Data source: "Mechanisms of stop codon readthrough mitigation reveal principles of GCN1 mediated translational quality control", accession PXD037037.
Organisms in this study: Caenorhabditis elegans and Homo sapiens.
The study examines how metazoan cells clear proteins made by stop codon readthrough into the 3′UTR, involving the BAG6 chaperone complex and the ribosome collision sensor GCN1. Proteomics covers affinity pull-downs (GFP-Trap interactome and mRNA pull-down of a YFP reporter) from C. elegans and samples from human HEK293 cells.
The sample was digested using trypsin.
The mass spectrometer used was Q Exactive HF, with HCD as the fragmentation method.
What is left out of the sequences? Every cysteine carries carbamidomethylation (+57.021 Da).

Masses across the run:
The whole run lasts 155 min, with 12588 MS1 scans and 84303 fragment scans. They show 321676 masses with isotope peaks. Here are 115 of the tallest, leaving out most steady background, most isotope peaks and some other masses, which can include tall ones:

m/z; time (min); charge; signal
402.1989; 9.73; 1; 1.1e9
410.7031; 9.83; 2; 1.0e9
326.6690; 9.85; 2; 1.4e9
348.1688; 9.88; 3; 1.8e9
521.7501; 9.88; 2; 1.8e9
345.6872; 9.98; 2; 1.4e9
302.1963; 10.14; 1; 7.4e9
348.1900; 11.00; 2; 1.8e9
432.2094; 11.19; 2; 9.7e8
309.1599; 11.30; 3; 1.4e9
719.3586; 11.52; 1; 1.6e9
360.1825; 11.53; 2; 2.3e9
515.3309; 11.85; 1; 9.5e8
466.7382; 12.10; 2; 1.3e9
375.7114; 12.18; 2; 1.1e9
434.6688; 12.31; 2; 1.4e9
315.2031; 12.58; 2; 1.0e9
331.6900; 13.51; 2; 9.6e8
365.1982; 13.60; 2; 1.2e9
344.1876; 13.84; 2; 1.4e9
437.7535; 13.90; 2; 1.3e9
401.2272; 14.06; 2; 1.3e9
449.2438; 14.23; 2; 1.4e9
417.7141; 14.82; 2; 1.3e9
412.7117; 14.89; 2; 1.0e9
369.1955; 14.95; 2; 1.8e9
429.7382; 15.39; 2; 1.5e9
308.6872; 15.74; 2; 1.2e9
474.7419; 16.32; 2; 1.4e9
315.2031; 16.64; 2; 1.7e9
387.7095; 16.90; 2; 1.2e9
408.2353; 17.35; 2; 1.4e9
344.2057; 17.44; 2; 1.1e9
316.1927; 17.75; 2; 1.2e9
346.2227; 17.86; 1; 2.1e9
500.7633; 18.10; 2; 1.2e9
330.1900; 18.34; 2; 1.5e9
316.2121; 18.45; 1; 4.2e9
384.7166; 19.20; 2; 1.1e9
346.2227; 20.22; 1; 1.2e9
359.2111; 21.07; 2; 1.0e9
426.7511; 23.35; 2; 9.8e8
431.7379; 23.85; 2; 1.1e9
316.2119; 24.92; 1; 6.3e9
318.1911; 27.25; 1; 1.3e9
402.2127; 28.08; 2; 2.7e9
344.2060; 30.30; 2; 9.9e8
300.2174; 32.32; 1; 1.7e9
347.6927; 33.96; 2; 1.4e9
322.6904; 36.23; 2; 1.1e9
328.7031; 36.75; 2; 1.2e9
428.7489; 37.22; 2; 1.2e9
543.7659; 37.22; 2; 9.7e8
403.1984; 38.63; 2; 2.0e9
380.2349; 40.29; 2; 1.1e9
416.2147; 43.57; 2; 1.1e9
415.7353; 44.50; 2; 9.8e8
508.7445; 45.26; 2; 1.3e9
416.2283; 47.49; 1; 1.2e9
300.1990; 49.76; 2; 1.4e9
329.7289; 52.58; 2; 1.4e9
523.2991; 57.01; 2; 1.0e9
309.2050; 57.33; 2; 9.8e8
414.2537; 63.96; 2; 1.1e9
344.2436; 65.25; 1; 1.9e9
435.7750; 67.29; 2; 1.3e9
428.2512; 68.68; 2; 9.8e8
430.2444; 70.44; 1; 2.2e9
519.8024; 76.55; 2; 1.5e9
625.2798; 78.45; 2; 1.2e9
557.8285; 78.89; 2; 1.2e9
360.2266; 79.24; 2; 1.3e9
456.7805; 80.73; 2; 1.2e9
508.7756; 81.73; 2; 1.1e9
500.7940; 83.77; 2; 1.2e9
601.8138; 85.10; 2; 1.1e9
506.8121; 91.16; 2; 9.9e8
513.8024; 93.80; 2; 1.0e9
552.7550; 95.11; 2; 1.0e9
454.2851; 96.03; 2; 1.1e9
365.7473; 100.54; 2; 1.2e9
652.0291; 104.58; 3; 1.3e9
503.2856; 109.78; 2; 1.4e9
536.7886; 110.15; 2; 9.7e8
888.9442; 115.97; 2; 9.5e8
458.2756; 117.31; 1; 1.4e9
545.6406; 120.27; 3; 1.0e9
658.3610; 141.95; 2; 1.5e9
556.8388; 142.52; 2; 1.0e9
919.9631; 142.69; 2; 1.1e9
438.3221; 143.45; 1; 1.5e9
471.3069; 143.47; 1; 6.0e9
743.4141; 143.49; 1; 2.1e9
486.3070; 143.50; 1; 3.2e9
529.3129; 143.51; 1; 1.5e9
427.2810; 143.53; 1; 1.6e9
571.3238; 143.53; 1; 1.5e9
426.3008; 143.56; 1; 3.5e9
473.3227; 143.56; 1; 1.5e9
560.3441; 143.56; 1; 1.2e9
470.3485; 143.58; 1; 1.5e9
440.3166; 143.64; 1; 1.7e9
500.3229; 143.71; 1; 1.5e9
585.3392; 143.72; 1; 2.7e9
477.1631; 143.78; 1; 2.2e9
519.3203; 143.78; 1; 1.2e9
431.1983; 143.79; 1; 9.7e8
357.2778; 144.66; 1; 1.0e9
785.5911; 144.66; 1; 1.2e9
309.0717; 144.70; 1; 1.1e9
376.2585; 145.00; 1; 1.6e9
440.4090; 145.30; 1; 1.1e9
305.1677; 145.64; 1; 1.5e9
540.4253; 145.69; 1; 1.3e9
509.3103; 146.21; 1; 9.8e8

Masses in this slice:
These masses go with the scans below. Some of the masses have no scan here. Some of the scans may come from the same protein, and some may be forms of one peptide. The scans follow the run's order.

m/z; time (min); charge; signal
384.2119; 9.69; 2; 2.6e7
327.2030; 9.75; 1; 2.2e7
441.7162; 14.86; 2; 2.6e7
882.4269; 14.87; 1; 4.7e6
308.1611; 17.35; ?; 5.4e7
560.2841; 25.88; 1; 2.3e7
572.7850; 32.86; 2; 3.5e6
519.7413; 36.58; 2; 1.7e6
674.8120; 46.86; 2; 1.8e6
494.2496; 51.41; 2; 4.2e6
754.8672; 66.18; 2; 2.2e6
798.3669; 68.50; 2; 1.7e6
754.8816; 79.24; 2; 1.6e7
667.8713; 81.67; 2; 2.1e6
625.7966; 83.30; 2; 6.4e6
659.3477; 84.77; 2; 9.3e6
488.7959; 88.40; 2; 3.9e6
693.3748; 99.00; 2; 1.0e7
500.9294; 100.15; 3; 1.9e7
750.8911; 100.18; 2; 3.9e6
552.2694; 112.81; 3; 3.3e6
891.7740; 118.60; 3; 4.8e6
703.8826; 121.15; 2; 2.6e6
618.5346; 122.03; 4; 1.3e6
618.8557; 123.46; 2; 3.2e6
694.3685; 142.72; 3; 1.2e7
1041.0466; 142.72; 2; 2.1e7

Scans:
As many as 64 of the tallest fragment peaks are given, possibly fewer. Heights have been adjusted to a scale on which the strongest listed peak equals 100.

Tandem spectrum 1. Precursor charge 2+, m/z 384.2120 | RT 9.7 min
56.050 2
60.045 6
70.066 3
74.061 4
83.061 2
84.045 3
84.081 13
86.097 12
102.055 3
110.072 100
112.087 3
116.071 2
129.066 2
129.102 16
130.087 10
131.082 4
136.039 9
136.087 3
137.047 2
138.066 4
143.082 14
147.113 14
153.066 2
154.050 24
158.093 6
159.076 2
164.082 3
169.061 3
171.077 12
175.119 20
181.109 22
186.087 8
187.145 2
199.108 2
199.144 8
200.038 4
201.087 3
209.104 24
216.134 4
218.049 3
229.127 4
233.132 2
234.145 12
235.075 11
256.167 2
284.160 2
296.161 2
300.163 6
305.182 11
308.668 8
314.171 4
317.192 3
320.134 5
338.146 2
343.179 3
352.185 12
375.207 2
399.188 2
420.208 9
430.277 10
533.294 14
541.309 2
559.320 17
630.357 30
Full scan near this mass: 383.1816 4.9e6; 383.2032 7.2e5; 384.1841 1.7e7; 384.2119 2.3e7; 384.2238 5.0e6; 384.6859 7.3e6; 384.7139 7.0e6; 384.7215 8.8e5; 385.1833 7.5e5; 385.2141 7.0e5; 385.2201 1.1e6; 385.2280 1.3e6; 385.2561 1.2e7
Marked peaks:
  175.119 y1
  317.192 y3
  430.277 y4
  559.320 y5
  630.357 y6
  209.104 b2
  338.146 b3
  158.093 y1-NH3
  229.127 y2-NH3
  300.163 y3-NH3
  541.309 y5-H2O
  320.134 b3-H2O
  181.109 a2
  375.207 precursor-H2O++
  143.082 int AA
  201.087 int AE
  256.167 int LAA
  296.161 int AEL-H2O
  314.171 int AEL
  84.045 imm E-H2O
  86.097 imm L/I
  102.055 imm E
  110.072 imm H
  112.087 imm R-NH3
Best candidate: HAELAAR
Match confidence: very high, 99%
From: Intermediate filament protein ifa-3 (ifa-3, Q21065)

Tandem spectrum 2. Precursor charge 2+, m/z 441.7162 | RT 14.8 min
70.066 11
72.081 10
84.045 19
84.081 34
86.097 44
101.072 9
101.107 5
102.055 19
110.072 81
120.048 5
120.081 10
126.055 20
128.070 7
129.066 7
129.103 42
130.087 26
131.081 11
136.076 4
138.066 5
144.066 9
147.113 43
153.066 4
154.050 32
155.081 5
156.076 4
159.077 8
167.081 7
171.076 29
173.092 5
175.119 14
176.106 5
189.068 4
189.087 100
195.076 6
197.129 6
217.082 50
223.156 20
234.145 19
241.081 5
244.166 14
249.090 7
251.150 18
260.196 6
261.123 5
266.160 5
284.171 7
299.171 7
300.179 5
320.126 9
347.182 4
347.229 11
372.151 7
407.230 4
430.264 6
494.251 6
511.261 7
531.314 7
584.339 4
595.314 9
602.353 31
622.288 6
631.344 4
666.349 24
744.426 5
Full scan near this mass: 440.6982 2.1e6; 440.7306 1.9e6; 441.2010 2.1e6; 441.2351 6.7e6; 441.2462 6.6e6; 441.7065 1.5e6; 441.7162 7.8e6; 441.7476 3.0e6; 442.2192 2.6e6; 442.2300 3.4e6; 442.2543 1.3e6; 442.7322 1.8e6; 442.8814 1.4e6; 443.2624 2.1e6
Marked peaks:
  147.113 y1
  234.145 y2
  347.229 y3
  595.314 y5
  666.349 y6
  217.082 b2
  129.103 y1-H2O
  130.087 y1-NH3
  430.264 y4-CH4SO
  531.314 y5-CH4SO
  602.353 y6-CH4SO
  189.087 a2
  320.126 int ATM[Oxidation]
  84.045 imm E-H2O
  84.081 imm K-NH3
  86.097 imm L/I
  101.107 imm K
  102.055 imm E
Best candidate: SEATM[Oxidation]LSK
Match confidence: very high, 98%
From: Nicalin (nra-2, A5JYX8)

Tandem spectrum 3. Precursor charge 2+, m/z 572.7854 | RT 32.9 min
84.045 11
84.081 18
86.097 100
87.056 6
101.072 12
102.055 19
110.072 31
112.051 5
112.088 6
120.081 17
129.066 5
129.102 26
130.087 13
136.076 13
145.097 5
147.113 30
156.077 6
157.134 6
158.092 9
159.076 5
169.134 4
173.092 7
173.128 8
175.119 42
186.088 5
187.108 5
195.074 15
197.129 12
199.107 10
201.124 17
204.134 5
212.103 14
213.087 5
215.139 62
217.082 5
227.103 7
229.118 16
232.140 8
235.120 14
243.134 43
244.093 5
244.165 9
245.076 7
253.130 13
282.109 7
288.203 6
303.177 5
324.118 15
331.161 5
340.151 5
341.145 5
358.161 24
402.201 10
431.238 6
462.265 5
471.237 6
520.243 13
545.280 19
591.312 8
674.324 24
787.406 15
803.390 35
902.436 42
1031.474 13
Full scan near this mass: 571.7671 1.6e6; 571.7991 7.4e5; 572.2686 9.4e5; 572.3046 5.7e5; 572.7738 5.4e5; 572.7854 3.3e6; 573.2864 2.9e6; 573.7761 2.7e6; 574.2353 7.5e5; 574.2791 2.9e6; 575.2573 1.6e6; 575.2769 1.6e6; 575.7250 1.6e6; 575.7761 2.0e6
Marked peaks:
  175.119 y1
  303.177 y2
  431.238 y3
  545.280 y4
  674.324 y5
  787.406 y6
  902.436 y7
  1031.474 y8
  243.134 b2
  358.161 b3
  158.092 y1-NH3
  340.151 b3-H2O
  215.139 a2
  201.124 int DL-CO
  217.082 int ED-CO
  229.118 int DL
  244.093 int EN
  245.076 int ED
  84.045 imm E-H2O
  86.097 imm L/I
  87.056 imm N
  101.072 imm Q
  102.055 imm E
  112.088 imm R-NH3
Best candidate: LEDLENQQR
Match confidence: very high, 99%
From: Exocyst complex component 2 (sec-5, Q22706)

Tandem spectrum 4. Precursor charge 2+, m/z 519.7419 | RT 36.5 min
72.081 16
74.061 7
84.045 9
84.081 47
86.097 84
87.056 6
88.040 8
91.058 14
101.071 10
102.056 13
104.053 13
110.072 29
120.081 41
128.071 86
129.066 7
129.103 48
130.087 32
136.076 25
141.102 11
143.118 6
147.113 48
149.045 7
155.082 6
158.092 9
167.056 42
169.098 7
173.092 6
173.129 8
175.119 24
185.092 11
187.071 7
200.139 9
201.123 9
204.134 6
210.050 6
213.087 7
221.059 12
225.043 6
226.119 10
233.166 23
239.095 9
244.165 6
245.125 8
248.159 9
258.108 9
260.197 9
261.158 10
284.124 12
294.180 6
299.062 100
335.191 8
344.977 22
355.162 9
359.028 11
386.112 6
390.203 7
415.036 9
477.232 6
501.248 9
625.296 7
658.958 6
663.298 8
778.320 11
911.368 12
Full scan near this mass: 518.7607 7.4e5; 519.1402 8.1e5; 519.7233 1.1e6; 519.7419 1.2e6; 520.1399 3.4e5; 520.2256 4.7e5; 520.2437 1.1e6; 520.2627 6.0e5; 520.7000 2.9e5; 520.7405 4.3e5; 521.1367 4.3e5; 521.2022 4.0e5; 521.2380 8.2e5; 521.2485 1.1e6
Marked peaks:
  147.113 y1
  477.232 y4
  261.158 b2
  663.298 b6
  778.320 b7
  129.103 y1-H2O
  130.087 y1-NH3
  233.166 a2
  74.061 imm T
  84.045 imm E-H2O
  84.081 imm K-NH3
  86.097 imm L/I
  87.056 imm N
  88.040 imm D
  102.056 imm E
  120.081 imm F
Best candidate: LFN[Deamidated]GETDNK
Match confidence: moderate, 70%
From: Glutathione reductase, mitochondrial (gsr-1, Q93379), if the peptide is right

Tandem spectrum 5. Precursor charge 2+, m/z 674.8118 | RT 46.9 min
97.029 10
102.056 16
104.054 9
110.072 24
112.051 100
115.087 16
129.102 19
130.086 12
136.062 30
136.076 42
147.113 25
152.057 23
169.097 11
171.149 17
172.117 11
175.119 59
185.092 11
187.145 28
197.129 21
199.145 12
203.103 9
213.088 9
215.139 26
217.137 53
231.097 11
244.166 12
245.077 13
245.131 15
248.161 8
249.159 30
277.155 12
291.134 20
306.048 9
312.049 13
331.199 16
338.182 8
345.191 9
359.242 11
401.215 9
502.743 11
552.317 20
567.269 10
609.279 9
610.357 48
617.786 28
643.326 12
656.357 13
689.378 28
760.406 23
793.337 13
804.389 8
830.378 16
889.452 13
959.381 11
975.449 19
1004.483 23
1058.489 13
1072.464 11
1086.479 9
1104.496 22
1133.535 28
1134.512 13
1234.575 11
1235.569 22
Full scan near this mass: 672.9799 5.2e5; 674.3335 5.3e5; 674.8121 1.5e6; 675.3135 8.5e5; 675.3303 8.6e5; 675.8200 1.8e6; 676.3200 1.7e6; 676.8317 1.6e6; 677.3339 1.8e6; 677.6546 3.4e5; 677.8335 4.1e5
Marked peaks:
  175.119 y1
  804.389 y7
  975.449 y9
  1104.496 y10
  245.131 b2
  1086.479 y10-H2O
  217.137 a2
  102.056 imm E
  104.054 imm M
Best candidate: MLEGNSEENGLR
Match confidence: high, 90%
From: Intermediate filament protein ifa-3 (ifa-3, Q21065)

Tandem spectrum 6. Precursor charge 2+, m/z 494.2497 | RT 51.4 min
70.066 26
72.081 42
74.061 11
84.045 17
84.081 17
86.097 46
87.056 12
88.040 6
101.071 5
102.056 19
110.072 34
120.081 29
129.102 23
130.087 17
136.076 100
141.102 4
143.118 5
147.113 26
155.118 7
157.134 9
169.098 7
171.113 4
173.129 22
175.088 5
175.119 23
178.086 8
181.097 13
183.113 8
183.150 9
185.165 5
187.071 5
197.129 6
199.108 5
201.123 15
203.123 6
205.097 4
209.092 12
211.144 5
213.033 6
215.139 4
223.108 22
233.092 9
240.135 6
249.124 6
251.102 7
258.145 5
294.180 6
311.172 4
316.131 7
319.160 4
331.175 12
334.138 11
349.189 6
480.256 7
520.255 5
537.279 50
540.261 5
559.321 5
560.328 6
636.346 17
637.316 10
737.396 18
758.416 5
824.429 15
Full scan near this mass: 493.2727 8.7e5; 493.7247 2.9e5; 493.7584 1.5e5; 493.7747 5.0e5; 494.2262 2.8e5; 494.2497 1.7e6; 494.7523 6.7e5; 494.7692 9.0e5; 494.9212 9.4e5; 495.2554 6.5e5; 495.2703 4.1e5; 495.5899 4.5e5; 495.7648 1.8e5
Marked peaks:
  175.119 y1
  480.256 y4
  537.279 y5
  636.346 y6
  737.396 y7
  824.429 y8
  251.102 b2
  520.255 y5-NH3
  233.092 b2-H2O
  334.138 b3-H2O
  223.108 a2
  173.129 int TV-CO
  183.113 int TV-H2O
  201.123 int TV
  240.135 int TVG-H2O
  258.145 int TVG
  72.081 imm V
  74.061 imm T
  120.081 imm F
  136.076 imm Y
Best candidate: YSTVGSFAR
Match confidence: very high, 99%
From: Phosphatidylinositol-4,5-bisphosphate 4-phosphatase (pipp-4p, A0ACB0DPY6)

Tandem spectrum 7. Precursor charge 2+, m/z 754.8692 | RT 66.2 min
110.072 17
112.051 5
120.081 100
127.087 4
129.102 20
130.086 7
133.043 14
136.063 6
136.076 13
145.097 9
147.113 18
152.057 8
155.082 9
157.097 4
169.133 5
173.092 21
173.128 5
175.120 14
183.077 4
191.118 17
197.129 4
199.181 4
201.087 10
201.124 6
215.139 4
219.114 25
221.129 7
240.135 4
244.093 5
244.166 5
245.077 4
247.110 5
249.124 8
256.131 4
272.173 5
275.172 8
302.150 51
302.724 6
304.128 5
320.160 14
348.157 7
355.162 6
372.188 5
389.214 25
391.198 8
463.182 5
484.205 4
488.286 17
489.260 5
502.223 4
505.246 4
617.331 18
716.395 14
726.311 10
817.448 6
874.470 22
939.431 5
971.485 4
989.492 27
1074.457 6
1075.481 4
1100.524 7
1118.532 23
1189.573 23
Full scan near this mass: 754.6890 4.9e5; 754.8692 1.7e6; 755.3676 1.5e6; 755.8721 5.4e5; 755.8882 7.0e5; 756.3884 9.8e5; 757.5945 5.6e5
Marked peaks:
  147.113 y1
  275.172 y3
  389.214 y4
  488.286 y5
  617.331 y6
  716.395 y7
  817.448 y8
  874.470 y9
  989.492 y10
  1118.532 y11
  1189.573 y12
  173.092 b2
  320.160 b3
  391.198 b4
  129.102 y1-H2O
  130.086 y1-NH3
  201.124 y2-NH3
  372.188 y4-NH3
  971.485 y10-H2O
  1100.524 y11-H2O
  155.082 b2-H2O
  302.150 b3-H2O
  145.097 a2
  183.077 int AE-H2O
  191.118 int FA-CO
  201.087 int AE
  219.114 int FA
  221.129 int TF-CO
  245.077 int ED
  249.124 int TF
  348.157 int FAE
  463.182 int FAED
  120.081 imm F
Best candidate: ATFAEDGTVEVNGAK
Match confidence: very high, 99%
From: Glutathione reductase, mitochondrial (gsr-1, Q93379)

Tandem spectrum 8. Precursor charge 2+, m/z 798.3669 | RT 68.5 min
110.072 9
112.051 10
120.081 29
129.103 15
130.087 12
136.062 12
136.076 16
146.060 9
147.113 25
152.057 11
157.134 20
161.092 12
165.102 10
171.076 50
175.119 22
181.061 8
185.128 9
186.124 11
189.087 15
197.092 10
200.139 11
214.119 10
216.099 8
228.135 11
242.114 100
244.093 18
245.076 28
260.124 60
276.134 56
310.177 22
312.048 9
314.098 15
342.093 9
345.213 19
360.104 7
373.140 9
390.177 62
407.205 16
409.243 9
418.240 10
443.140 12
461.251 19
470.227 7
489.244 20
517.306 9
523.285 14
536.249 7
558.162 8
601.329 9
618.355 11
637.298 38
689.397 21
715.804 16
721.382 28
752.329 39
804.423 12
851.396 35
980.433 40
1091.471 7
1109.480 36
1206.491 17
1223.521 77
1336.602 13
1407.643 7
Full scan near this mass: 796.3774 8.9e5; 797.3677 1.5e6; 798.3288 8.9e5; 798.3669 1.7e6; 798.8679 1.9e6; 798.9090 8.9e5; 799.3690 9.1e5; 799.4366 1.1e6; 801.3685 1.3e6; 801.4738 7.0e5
Marked peaks:
  175.119 y1
  407.205 y3
  536.249 y4
  637.298 y5
  752.329 y6
  851.396 y7
  980.433 y8
  1109.480 y9
  1223.521 y10
  1336.602 y11
  1407.643 y12
  189.087 b2
  260.124 b3
  390.177 y3-NH3
  1091.471 y9-H2O
  1206.491 y10-NH3
  171.076 b2-H2O
  242.114 b3-H2O
  470.227 b5-NH3
  161.092 a2
  157.134 int AI-CO
  185.128 int AI
  200.139 int IN-CO
  216.099 int NE-CO
  228.135 int IN
  244.093 int NE
Best candidate: TSAINEEVDTETMR
Match confidence: very high, 99%
From: Intermediate filament protein ifa-3 (ifa-3, Q21065)

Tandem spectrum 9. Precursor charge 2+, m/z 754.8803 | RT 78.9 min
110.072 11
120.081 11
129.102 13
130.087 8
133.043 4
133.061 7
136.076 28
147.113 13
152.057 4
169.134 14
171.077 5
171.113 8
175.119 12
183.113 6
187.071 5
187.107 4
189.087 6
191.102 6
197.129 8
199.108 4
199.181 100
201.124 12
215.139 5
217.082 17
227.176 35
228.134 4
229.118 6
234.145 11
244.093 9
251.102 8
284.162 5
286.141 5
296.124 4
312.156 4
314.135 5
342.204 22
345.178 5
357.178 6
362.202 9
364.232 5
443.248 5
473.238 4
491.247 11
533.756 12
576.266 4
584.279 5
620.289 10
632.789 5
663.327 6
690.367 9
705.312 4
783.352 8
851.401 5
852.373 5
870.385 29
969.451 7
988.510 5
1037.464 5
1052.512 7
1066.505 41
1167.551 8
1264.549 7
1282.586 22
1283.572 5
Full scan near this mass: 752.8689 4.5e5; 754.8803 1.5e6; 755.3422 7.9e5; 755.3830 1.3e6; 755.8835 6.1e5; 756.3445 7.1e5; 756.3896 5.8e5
Marked peaks:
  147.113 y1
  234.145 y2
  362.202 y3
  491.247 y4
  620.289 y5
  783.352 y6
  870.385 y7
  969.451 y8
  1066.505 y9
  533.756 y9++
  1167.551 y10
  584.279 y10++
  1282.586 y11
  227.176 b2
  342.204 b3
  443.248 b4
  129.102 y1-H2O
  130.087 y1-NH3
  345.178 y3-NH3
  473.238 y4-H2O
  852.373 y7-H2O
  632.789 y11-H2O++
  199.181 a2
  169.134 int PV-CO
  171.113 int TP-CO
  187.107 int VS
  189.087 int DT-CO
  197.129 int PV
  199.108 int TP
  201.124 int ID-CO
  217.082 int DT
  229.118 int ID
  251.102 int SY
  284.162 int PVS
  296.124 int DTP-H2O
  314.135 int DTP
  576.266 int PVSYE
  705.312 int PVSYEE
  136.076 imm Y
Best candidate: LIDTPVSYEEQSK
Match confidence: very high, 99%
From: Exocyst complex component 2 (sec-5, Q22706)

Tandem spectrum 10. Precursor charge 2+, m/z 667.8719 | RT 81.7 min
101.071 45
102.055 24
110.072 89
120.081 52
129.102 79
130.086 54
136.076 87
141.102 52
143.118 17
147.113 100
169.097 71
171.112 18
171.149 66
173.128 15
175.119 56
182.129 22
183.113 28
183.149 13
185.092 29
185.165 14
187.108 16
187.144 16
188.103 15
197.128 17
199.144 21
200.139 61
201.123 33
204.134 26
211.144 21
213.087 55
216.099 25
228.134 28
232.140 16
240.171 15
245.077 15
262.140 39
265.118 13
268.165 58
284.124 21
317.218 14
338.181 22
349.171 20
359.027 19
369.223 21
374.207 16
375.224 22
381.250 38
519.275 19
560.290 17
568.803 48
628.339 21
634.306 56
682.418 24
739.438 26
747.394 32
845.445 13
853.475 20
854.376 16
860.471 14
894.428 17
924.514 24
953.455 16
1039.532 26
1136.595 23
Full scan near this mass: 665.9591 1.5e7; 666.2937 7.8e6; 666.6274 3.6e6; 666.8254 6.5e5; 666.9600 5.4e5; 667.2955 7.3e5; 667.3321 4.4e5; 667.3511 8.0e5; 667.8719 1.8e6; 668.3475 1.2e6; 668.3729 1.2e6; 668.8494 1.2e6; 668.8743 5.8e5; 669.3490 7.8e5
Marked peaks:
  147.113 y1
  262.140 y2
  375.224 y3
  682.418 y6
  739.438 y7
  853.475 y8
  924.514 y9
  1039.532 y10
  1136.595 y11
  568.803 y11++
  199.144 b2
  129.102 y1-H2O
  130.086 y1-NH3
  560.290 y11-NH3++
  171.149 a2
  284.124 int PDA
Best candidate: VVPDANGPPIIDK
Match confidence: very high, 99%
From: CYtochrome P450 family (cyp-33c9, O16482)

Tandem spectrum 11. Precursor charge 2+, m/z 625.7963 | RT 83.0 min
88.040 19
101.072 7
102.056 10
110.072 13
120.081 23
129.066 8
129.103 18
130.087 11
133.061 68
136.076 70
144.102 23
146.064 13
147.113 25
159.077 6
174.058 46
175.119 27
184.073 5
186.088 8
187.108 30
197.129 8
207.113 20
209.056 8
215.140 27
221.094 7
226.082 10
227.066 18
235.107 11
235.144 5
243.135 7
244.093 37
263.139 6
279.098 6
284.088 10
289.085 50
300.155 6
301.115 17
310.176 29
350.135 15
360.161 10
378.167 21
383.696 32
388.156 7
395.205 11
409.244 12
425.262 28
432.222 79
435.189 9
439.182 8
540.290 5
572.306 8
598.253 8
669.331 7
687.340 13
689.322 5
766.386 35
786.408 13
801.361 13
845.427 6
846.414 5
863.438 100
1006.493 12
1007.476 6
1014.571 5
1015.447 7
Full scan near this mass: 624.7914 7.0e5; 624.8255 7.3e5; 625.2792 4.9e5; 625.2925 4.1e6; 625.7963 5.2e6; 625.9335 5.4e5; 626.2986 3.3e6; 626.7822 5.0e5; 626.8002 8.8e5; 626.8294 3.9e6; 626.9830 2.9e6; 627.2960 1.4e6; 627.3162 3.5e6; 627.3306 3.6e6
Marked peaks:
  175.119 y1
  425.262 y3
  540.290 y4
  669.331 y5
  766.386 y6
  383.696 y6++
  863.438 y7
  432.222 y7++
  174.058 b1
  289.085 b2
  388.156 b3
  845.427 y7-H2O
  846.414 y7-NH3
  146.064 a1
  360.161 a3
  439.182 int PPED
  689.322 int PPEDHL
  88.040 imm D
  102.056 imm E
  110.072 imm H
Best candidate: [Acetyl]-MDVPPEDHLR
Match confidence: very high, 99%
From: Phosphatidylinositol-4,5-bisphosphate 4-phosphatase (pipp-4p, A0ACB0DPY6)

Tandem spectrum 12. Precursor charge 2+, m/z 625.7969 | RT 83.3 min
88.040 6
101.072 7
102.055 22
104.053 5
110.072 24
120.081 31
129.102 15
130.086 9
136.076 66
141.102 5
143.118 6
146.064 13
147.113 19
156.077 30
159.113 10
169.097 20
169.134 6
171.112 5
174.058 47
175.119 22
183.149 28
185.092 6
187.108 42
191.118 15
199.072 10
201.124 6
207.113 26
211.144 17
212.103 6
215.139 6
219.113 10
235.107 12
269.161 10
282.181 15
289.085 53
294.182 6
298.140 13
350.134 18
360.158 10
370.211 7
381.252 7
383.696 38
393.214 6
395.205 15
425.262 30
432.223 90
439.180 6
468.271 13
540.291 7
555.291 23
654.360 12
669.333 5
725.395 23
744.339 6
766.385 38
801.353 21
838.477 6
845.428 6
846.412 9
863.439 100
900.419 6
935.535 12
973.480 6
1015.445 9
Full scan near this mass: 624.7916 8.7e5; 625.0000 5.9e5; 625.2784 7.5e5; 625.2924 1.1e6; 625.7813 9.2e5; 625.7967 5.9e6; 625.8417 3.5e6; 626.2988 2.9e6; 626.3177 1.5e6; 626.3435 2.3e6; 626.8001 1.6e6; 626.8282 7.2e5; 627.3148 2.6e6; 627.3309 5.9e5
Same precursor as scan 11 and at about the same time. Shared peaks include that scan's y1, y3, y4, y5, y6, y6++, y7 and y7++.
Marked peaks:
  175.119 y1
  425.262 y3
  540.291 y4
  669.333 y5
  766.385 y6
  383.696 y6++
  863.439 y7
  432.223 y7++
  174.058 b1
  289.085 b2
  845.428 y7-H2O
  846.412 y7-NH3
  146.064 a1
  360.158 a3
  294.182 int VPP
  439.180 int PPED
  88.040 imm D
  102.055 imm E
  104.053 imm M
  110.072 imm H
Best candidate: [Acetyl]-MDVPPEDHLR
Match confidence: very high, 99%
From: Phosphatidylinositol-4,5-bisphosphate 4-phosphatase (pipp-4p, A0ACB0DPY6)

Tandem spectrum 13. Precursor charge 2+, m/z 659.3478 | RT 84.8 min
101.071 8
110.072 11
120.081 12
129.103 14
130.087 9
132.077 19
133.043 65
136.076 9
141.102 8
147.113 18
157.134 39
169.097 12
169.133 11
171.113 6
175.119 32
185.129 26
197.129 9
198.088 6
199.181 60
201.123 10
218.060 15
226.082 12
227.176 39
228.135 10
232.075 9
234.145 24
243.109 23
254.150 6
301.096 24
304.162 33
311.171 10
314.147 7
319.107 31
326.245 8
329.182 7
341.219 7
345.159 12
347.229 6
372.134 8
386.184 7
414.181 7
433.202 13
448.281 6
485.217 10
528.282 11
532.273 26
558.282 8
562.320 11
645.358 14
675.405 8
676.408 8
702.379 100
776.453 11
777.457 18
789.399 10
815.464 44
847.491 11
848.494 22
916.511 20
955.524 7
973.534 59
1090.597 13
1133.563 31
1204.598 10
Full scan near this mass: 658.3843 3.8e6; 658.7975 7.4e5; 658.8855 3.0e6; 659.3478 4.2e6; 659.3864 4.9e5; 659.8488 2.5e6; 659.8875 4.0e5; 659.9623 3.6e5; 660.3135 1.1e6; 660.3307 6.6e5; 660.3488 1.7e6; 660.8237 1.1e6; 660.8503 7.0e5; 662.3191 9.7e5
Marked peaks:
  175.119 y1
  304.162 y2
  433.202 y3
  532.273 y4
  645.358 y5
  702.379 y6
  815.464 y7
  916.511 y8
  973.534 y9
  1133.563 y10
  1204.598 y11
  185.129 b2
  345.159 b3
  955.524 y9-H2O
  558.282 y10-H2O++
  485.217 b5-H2O
  157.134 a2
  171.113 int IG
  218.060 int CG
  232.075 int AC
  301.096 int CGT-H2O
  319.107 int CGT
  329.182 int GTIG
  133.043 imm C(cam)
Best candidate: LACGTIGIVEER
Match confidence: very high, 99%
From: Superoxide dismutase [Cu-Zn] (sod-4, G5ECR5)

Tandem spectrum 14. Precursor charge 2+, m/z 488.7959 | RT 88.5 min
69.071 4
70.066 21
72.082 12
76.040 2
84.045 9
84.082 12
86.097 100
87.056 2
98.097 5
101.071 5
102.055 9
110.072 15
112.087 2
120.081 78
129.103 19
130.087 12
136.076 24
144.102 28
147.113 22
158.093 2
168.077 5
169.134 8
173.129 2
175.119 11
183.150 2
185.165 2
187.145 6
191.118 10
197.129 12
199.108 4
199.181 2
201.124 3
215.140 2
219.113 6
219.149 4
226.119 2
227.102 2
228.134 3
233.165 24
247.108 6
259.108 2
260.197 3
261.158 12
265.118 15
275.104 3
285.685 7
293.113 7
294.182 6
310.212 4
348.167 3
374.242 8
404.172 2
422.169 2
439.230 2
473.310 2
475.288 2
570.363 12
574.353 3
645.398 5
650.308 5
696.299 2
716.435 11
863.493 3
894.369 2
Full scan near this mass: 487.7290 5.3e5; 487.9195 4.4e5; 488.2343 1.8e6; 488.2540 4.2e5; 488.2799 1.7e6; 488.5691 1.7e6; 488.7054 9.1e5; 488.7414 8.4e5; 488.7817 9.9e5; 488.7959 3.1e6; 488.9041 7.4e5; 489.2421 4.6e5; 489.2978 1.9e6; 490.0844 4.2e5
Marked peaks:
  147.113 y1
  260.197 y2
  475.288 y4
  574.353 y5
  645.398 y6
  716.435 y7
  863.493 y8
  261.158 b2
  129.103 y1-H2O
  130.087 y1-NH3
  233.165 a2
  187.145 int TL-CO
  191.118 int FA-CO
  197.129 int TL-H2O
  215.140 int TL
  219.113 int FA
  72.082 imm V
  84.082 imm K-NH3
  86.097 imm L/I
  87.056 imm N
  120.081 imm F
Best candidate: LFAAVNTLK
Match confidence: very high, 99%
From: Dienelactone hydrolase domain-containing protein (CELE_D1022.4, Q18926)

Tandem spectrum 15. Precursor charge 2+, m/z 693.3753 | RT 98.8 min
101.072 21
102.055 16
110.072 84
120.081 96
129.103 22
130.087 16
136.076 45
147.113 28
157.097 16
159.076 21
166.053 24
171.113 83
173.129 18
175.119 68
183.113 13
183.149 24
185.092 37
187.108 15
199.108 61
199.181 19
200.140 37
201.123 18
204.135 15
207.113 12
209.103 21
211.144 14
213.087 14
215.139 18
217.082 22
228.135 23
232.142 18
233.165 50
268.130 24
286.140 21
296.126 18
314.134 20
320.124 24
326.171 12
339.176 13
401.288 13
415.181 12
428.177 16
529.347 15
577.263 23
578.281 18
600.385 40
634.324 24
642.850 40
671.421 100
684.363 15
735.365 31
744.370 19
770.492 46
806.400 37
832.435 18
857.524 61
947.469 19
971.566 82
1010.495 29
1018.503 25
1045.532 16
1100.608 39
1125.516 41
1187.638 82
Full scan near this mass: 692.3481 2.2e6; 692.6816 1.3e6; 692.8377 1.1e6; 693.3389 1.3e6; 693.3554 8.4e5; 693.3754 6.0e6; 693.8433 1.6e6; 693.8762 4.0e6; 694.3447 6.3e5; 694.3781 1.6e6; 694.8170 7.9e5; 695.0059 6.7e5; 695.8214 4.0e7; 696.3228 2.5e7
Marked peaks:
  175.119 y1
  401.288 y3
  529.347 y4
  600.385 y5
  671.421 y6
  770.492 y7
  857.524 y8
  971.566 y9
  1100.608 y10
  1187.638 y11
  642.850 y12++
  199.108 b2
  286.140 b3
  415.181 b4
  268.130 b3-H2O
  171.113 a2
  684.363 precursor-H2O++
  157.097 int PS-CO
  185.092 int PS
  187.108 int SV
  217.082 int SE
  296.126 int PSE-H2O
  314.134 int PSE
  428.177 int PSEN
  101.072 imm Q
  102.055 imm E
Best candidate: TPSENSVAAQLLR
Match confidence: very high, 99%
From: Nicalin (nra-2, A5JYX8)

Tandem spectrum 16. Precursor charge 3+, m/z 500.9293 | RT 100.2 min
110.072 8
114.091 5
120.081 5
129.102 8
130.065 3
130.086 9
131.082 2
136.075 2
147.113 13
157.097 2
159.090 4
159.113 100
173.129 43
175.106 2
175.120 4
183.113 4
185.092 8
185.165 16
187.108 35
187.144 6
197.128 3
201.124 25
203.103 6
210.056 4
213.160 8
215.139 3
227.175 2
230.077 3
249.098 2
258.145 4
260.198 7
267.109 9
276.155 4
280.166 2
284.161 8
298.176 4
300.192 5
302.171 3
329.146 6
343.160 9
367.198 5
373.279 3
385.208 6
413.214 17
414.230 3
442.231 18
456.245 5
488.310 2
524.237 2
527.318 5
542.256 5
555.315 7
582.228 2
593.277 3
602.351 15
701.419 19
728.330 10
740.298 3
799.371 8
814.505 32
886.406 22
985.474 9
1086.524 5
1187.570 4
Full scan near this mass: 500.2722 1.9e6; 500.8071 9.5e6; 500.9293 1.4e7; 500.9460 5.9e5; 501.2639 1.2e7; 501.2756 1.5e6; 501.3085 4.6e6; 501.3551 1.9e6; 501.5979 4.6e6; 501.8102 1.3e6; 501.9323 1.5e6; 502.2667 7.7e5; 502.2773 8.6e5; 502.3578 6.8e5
Marked peaks:
  147.113 y1
  276.155 y2
  413.214 y3
  542.256 y4
  728.330 y5
  799.371 y6
  886.406 y7
  985.474 y8
  1086.524 y9
  1187.570 y10
  201.124 b2
  129.102 y1-H2O
  130.086 y1-NH3
  258.145 y2-H2O
  183.113 b2-H2O
  173.129 a2
  284.161 int SLT-H2O
  302.171 int SLT
  582.228 int WEHE
  110.072 imm H
  159.090 imm W
Best candidate: ISLTTVSAWEHEK
Match confidence: very high, 99%
From: Nicalin (nra-2, A5JYX8)
Probably co-isolated: SVLVNDIIK (2+, m/z 500.81): b2 187.108, y2 260.198, b3 300.192, y3 373.279, y4 488.310, y5 602.351, y6 701.419, y7 814.505

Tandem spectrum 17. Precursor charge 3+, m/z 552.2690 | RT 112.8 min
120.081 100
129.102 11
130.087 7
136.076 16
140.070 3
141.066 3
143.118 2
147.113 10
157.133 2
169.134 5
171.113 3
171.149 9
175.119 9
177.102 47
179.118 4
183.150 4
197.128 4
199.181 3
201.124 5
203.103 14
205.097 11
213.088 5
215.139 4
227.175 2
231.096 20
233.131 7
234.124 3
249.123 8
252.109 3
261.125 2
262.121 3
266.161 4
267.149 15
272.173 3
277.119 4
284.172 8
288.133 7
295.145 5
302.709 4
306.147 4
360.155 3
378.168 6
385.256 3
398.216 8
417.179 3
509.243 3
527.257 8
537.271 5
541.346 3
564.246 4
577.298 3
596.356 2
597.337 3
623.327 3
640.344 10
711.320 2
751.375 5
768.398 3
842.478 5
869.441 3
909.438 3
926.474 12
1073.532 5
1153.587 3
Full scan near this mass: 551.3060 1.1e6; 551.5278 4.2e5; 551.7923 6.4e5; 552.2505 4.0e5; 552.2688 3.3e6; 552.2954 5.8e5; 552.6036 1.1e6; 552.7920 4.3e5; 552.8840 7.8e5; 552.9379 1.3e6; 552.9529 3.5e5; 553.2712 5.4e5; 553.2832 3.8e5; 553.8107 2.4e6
Marked peaks:
  147.113 y1
  284.172 y2
  398.216 y3
  527.257 y4
  640.344 y5
  768.398 y6
  869.441 y7
  926.474 y8
  1073.532 y9
  537.271 y9++
  205.097 b2
  306.147 b3
  129.102 y1-H2O
  130.087 y1-NH3
  266.161 y2-H2O
  267.149 y2-NH3
  509.243 y4-H2O
  623.327 y5-NH3
  751.375 y6-NH3
  909.438 y8-NH3
  288.133 b3-H2O
  417.179 b4-H2O
  564.246 b5-H2O
  711.320 b6-H2O
  177.102 a2
  203.103 int TE-CO
  213.088 int TE-H2O
  231.096 int TE
  249.123 int FT
  252.109 int NH
  277.119 int EF
  295.145 int FF
  360.155 int FTE-H2O
  378.168 int FTE
  120.081 imm F
Best candidate: GFTEFFGTQIENHK
Match confidence: very high, 99%
From: CYtochrome P450 family (cyp-33c9, O16482)

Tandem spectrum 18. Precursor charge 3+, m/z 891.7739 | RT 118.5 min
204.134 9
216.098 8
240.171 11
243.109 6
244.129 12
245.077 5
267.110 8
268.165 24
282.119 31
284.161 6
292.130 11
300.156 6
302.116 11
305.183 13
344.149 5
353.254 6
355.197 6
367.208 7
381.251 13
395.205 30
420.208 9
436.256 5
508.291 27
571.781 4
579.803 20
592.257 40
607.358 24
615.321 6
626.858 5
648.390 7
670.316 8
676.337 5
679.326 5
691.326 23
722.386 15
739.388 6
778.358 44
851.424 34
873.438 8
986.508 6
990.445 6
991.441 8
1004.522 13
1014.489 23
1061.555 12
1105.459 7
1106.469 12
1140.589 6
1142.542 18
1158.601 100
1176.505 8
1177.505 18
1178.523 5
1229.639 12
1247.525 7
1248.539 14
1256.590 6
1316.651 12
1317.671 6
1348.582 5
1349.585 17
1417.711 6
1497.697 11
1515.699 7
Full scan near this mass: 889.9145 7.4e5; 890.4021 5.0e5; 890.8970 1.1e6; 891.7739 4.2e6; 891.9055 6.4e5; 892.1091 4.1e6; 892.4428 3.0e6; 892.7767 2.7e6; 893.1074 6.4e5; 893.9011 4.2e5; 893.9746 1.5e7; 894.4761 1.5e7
Marked peaks:
  204.134 y2
  305.183 y3
  420.208 y4
  592.257 y6
  691.326 y7
  778.358 y8
  1004.522 y10
  1061.555 y11
  1158.601 y12
  579.803 y12++
  1229.639 y13
  615.321 y13++
  1316.651 y14
  1417.711 y15
  282.119 b3
  395.205 b4
  508.291 b5
  607.358 b6
  722.386 b7
  851.424 b8
  1014.489 b9
  1142.542 b10
  571.781 b10++
  1256.590 b11
  679.326 b12++
  1515.699 b14
  873.438 y9-H2O
  986.508 y10-H2O
  1140.589 y12-H2O
  670.316 b12-H2O++
  1497.697 b14-H2O
  367.208 a4
  216.098 int NT
  243.109 int QN
  244.129 int SVG
  245.077 int DE
  268.165 int PGI
  292.130 int YQ
  381.251 int PGIL
Best candidate: SGHIIVDEYQNTSAPGILSVGDDTGK
Match confidence: very high, 99%
From: Glutathione reductase, mitochondrial (gsr-1, Q93379)

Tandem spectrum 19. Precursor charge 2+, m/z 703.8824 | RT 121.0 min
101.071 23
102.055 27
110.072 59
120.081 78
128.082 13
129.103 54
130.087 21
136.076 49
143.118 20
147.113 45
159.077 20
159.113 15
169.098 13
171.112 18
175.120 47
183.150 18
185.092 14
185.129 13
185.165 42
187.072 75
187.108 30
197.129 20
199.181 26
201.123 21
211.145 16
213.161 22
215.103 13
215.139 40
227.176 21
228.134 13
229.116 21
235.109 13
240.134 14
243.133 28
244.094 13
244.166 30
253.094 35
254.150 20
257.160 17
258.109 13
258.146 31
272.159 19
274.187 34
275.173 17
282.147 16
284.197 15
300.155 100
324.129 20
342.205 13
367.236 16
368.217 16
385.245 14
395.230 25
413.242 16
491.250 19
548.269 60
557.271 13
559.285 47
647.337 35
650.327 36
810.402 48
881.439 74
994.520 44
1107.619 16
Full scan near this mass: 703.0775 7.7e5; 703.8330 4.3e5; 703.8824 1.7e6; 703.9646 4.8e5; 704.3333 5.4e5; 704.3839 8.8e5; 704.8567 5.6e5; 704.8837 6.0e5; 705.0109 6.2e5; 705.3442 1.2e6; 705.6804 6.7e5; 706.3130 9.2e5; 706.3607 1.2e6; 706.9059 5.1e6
Marked peaks:
  147.113 y1
  275.173 y2
  491.250 y4
  548.269 y5
  647.337 y6
  810.402 y7
  881.439 y8
  994.520 y9
  1107.619 y10
  187.072 b2
  300.155 b3
  413.242 b4
  129.103 y1-H2O
  130.087 y1-NH3
  257.160 y2-H2O
  258.146 y2-NH3
  282.147 b3-H2O
  395.230 b4-H2O
  102.055 a1
  159.077 a2
  272.159 a3
  385.245 a4
  143.118 int GL-CO
  171.112 int GL
  185.129 int LA
  199.181 int LL-CO
  227.176 int LL
  235.109 int AY
  258.109 int EQ
  284.197 int GLL
  101.071 imm Q
  136.076 imm Y
Best candidate: EGLLLAYVGSEQK
Match confidence: very high, 99%
From: Ragulator complex protein LAMTOR2 homolog (lmtr-2, Q9N2U6)

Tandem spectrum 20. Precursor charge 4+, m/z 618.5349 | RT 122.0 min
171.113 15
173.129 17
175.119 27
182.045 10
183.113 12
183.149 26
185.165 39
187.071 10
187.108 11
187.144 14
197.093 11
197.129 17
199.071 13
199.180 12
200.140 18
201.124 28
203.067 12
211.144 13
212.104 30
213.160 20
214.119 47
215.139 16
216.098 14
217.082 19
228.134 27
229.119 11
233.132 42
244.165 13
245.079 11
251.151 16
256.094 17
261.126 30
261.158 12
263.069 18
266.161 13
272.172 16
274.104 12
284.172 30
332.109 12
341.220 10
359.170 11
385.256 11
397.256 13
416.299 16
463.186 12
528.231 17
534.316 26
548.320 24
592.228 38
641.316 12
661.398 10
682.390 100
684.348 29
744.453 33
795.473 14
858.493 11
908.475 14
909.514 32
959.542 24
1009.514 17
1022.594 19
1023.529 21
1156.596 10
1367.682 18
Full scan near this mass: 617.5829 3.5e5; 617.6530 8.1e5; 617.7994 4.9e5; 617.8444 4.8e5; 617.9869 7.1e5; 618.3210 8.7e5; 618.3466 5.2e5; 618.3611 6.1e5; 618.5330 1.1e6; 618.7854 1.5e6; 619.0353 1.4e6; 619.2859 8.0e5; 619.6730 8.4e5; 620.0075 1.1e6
Marked peaks:
  284.172 y2
  397.256 y3
  534.316 y4
  744.453 y6
  858.493 y7
  959.542 y8
  261.126 b2
  463.186 b4
  592.228 b5
  266.161 y2-H2O
  197.129 b2-CH4SO
  528.231 b5-CH4SO
  641.316 b6-CH4SO
  233.132 a2
  332.109 int SDE
Best candidate: M[Oxidation]LSDELTADM[Oxidation]DEETNPLHLHK
Match confidence: high, 90%
From: Glutathione reductase, mitochondrial (gsr-1, Q93379)

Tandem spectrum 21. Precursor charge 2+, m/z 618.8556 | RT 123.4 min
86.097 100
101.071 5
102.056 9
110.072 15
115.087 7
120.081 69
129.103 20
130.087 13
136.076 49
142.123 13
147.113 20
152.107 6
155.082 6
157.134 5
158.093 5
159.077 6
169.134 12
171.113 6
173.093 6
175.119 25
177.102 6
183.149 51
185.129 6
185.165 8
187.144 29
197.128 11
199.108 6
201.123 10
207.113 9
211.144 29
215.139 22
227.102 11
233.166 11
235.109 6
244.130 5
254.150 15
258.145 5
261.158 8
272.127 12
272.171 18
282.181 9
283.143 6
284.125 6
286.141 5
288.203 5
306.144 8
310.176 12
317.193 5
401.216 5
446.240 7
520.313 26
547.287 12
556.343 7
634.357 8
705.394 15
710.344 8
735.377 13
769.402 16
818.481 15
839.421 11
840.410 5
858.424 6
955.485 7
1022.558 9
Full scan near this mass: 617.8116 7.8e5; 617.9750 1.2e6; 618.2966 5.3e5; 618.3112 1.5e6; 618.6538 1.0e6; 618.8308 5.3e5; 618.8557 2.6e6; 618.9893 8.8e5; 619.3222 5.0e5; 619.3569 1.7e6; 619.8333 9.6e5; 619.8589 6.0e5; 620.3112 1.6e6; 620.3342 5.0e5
Marked peaks:
  147.113 y1
  310.176 y2
  520.313 y4
  634.357 y5
  705.394 y6
  818.481 y7
  1022.558 y9
  215.139 b2
  129.103 y1-H2O
  130.087 y1-NH3
  197.128 b2-H2O
  254.150 b3-H2O
  401.216 b4-H2O
  187.144 a2
  157.134 int LA-CO
  159.077 int TG
  183.149 int PI-CO
  185.129 int LA
  211.144 int PI
  233.166 int FL-CO
  261.158 int FL
  283.143 int ANP
  306.144 int TGF
  446.240 int FLAN
  86.097 imm L/I
  120.081 imm F
  136.076 imm Y
Best candidate: LTGFLANPIYK
Match confidence: very high, 99%
From: SSD domain-containing protein (ptr-21, Q9N2Z6)
Probably co-isolated: TWRPLDPEFYTEAAR (3+, m/z 617.97): y1 175.119, y3 317.193, y5 547.287, y6 710.344, b6 769.402

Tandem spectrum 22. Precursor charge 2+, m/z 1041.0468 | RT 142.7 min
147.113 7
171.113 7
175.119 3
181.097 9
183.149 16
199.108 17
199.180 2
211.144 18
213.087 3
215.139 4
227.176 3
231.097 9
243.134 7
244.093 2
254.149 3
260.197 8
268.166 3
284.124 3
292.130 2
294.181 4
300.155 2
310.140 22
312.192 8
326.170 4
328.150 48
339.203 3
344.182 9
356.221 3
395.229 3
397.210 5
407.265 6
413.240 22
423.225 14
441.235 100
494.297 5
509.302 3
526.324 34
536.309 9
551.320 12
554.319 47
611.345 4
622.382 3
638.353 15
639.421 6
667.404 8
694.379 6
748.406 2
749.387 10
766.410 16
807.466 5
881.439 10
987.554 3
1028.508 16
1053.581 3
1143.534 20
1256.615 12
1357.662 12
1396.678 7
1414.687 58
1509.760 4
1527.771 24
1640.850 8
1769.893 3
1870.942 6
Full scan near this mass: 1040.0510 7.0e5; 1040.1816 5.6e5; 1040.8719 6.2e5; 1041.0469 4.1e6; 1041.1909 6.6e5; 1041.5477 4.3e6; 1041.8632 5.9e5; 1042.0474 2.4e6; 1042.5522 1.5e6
Marked peaks:
  147.113 y1
  260.197 y2
  407.265 y3
  494.297 y4
  551.320 y5
  638.353 y6
  766.410 y7
  881.439 y8
  1028.508 y9
  1143.534 y10
  1256.615 y11
  1357.662 y12
  1414.687 y13
  1527.771 y14
  1640.850 y15
  1769.893 y16
  1870.942 y17
  211.144 b2
  312.192 b3
  441.235 b4
  554.319 b5
  667.404 b6
  1053.581 b10
  748.406 y7-H2O
  749.387 y7-NH3
  1396.678 y13-H2O
  1509.760 y14-H2O
  294.181 b3-H2O
  423.225 b4-H2O
  536.309 b5-H2O
  807.466 b8-H2O
  183.149 a2
  413.240 a4
  526.324 a5
  171.113 int IG
  181.097 int PT-H2O
  199.108 int PT
  199.180 int LI-CO
  213.087 int TE-H2O
  215.139 int TI
  227.176 int LI
  231.097 int TE
  243.134 int EL
  244.093 int DQ
  292.130 int GSF
  310.140 int PTE-H2O
  326.170 int TEL-H2O
  328.150 int PTE
  344.182 int TEL
  356.221 int ELI
Best candidate: IPTELIGTIDFDQSGSFLK
Match confidence: very high, 99%
From: Superoxide dismutase [Cu-Zn] (sod-4, G5ECR5)

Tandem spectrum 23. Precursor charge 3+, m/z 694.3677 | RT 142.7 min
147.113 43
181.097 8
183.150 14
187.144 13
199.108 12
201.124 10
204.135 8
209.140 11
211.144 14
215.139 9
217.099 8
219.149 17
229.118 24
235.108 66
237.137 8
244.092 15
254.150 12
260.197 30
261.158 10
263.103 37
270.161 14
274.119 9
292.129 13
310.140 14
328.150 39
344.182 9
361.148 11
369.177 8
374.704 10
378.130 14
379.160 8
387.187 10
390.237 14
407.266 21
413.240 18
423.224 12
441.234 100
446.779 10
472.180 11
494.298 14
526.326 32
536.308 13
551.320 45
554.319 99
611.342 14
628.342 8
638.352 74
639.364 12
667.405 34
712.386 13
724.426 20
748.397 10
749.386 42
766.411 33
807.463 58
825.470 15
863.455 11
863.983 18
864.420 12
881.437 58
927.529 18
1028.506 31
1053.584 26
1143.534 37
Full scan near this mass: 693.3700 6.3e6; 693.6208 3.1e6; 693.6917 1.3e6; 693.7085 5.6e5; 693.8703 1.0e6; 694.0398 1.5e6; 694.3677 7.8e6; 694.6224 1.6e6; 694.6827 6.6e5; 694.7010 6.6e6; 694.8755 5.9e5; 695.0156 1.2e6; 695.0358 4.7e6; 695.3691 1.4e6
Same neutral mass as scan 22, in a different charge state and at about the same time. Recurring here: that scan's y3, y4, y5, y6, y7, y8, y9 and y10.
Marked peaks:
  147.113 y1
  260.197 y2
  407.266 y3
  204.135 y3++
  494.298 y4
  551.320 y5
  638.352 y6
  766.411 y7
  881.437 y8
  1028.506 y9
  1143.534 y10
  211.144 b2
  441.234 b4
  554.319 b5
  667.405 b6
  724.426 b7
  825.470 b8
  1053.584 b10
  390.237 y3-NH3
  748.397 y7-H2O
  749.386 y7-NH3
  374.704 y7-H2O++
  423.224 b4-H2O
  536.308 b5-H2O
  807.463 b8-H2O
  183.150 a2
  413.240 a4
  526.326 a5
  181.097 int PT-H2O
  187.144 int TI-CO
  199.108 int PT
  201.124 int ID-CO
  215.139 int TI
  217.099 int SF-H2O
  229.118 int ID
  235.108 int SF
  244.092 int DQ
  261.158 int FL
  263.103 int DF
  274.119 int GSF-H2O
  292.129 int GSF
  310.140 int PTE-H2O
  328.150 int PTE
  344.182 int TEL
  378.130 int DFD
  379.160 int SGSF
  387.187 int GTID
  611.342 int PTELIG
Best candidate: IPTELIGTIDFDQSGSFLK
Match confidence: very high, 99%
From: Superoxide dismutase [Cu-Zn] (sod-4, G5ECR5)

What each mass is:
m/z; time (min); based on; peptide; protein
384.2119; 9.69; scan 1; HAELAAR; ifa-3
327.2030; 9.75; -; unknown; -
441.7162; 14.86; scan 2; SEATM[Oxidation]LSK; nra-2
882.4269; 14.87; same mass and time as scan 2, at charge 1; SEATM[Oxidation]LSK; nra-2
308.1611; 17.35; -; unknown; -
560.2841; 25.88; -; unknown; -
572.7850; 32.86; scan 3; LEDLENQQR; sec-5
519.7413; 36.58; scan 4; LFN[Deamidated]GETDNK (uncertain); gsr-1, if the peptide is right
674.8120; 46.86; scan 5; MLEGNSEENGLR; ifa-3
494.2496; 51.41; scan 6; YSTVGSFAR; pipp-4p
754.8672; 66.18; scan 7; ATFAEDGTVEVNGAK; gsr-1
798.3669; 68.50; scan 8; TSAINEEVDTETMR; ifa-3
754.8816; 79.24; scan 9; LIDTPVSYEEQSK; sec-5
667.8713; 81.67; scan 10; VVPDANGPPIIDK; cyp-33c9
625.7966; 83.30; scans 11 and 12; [Acetyl]-MDVPPEDHLR; pipp-4p
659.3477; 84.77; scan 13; LACGTIGIVEER; sod-4
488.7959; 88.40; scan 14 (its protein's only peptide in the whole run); LFAAVNTLK; Dienelactone hydrolase domain-containing protein (Q18926) (rests on one peptide)
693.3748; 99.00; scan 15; TPSENSVAAQLLR; nra-2
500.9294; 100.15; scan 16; ISLTTVSAWEHEK; nra-2
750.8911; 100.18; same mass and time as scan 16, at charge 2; ISLTTVSAWEHEK; nra-2
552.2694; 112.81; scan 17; GFTEFFGTQIENHK; cyp-33c9
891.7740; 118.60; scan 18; SGHIIVDEYQNTSAPGILSVGDDTGK; gsr-1
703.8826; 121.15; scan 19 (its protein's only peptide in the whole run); EGLLLAYVGSEQK; lmtr-2 (rests on one peptide)
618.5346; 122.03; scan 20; M[Oxidation]LSDELTADM[Oxidation]DEETNPLHLHK; gsr-1
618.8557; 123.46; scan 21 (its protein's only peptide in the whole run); LTGFLANPIYK; ptr-21 (rests on one peptide)
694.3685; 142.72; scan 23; IPTELIGTIDFDQSGSFLK; sod-4
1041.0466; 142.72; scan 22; IPTELIGTIDFDQSGSFLK; sod-4

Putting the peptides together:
- Scans 1, 5 and 8: 3 peptides of Intermediate filament protein ifa-3 (ifa-3, Q21065). These scans cover residues 343-349, 416-427 and 436-449 of its 581 residues.
- Scans 2, 15 and 16: 3 peptides of Nicalin (nra-2, A5JYX8). These scans cover residues 330-342, 363-375 and 443-450 of its 563 residues.
- Scans 3 and 9: 2 peptides of Exocyst complex component 2 (sec-5, Q22706). These scans cover residues 344-356 and 399-407 of its 884 residues.
- Scans 6, 11 and 12: 2 peptides of Phosphatidylinositol-4,5-bisphosphate 4-phosphatase (pipp-4p, A0ACB0DPY6). These scans cover residues 1-10 and 176-184 of its 257 residues.
- Scans 7, 18 and 20: 3 peptides of Glutathione reductase, mitochondrial (gsr-1, Q93379). These scans cover residues 130-144, 224-244 and 299-324 of its 473 residues. Scan 4 may belong here too.
- Scans 10 and 17: 2 peptides of CYtochrome P450 family (cyp-33c9, O16482). These scans cover residues 240-253 and 462-474 of its 496 residues.
- Scans 13, 22 and 23: 2 peptides of Superoxide dismutase [Cu-Zn] (sod-4, G5ECR5). These scans cover residues 36-54 and 168-179 of its 221 residues.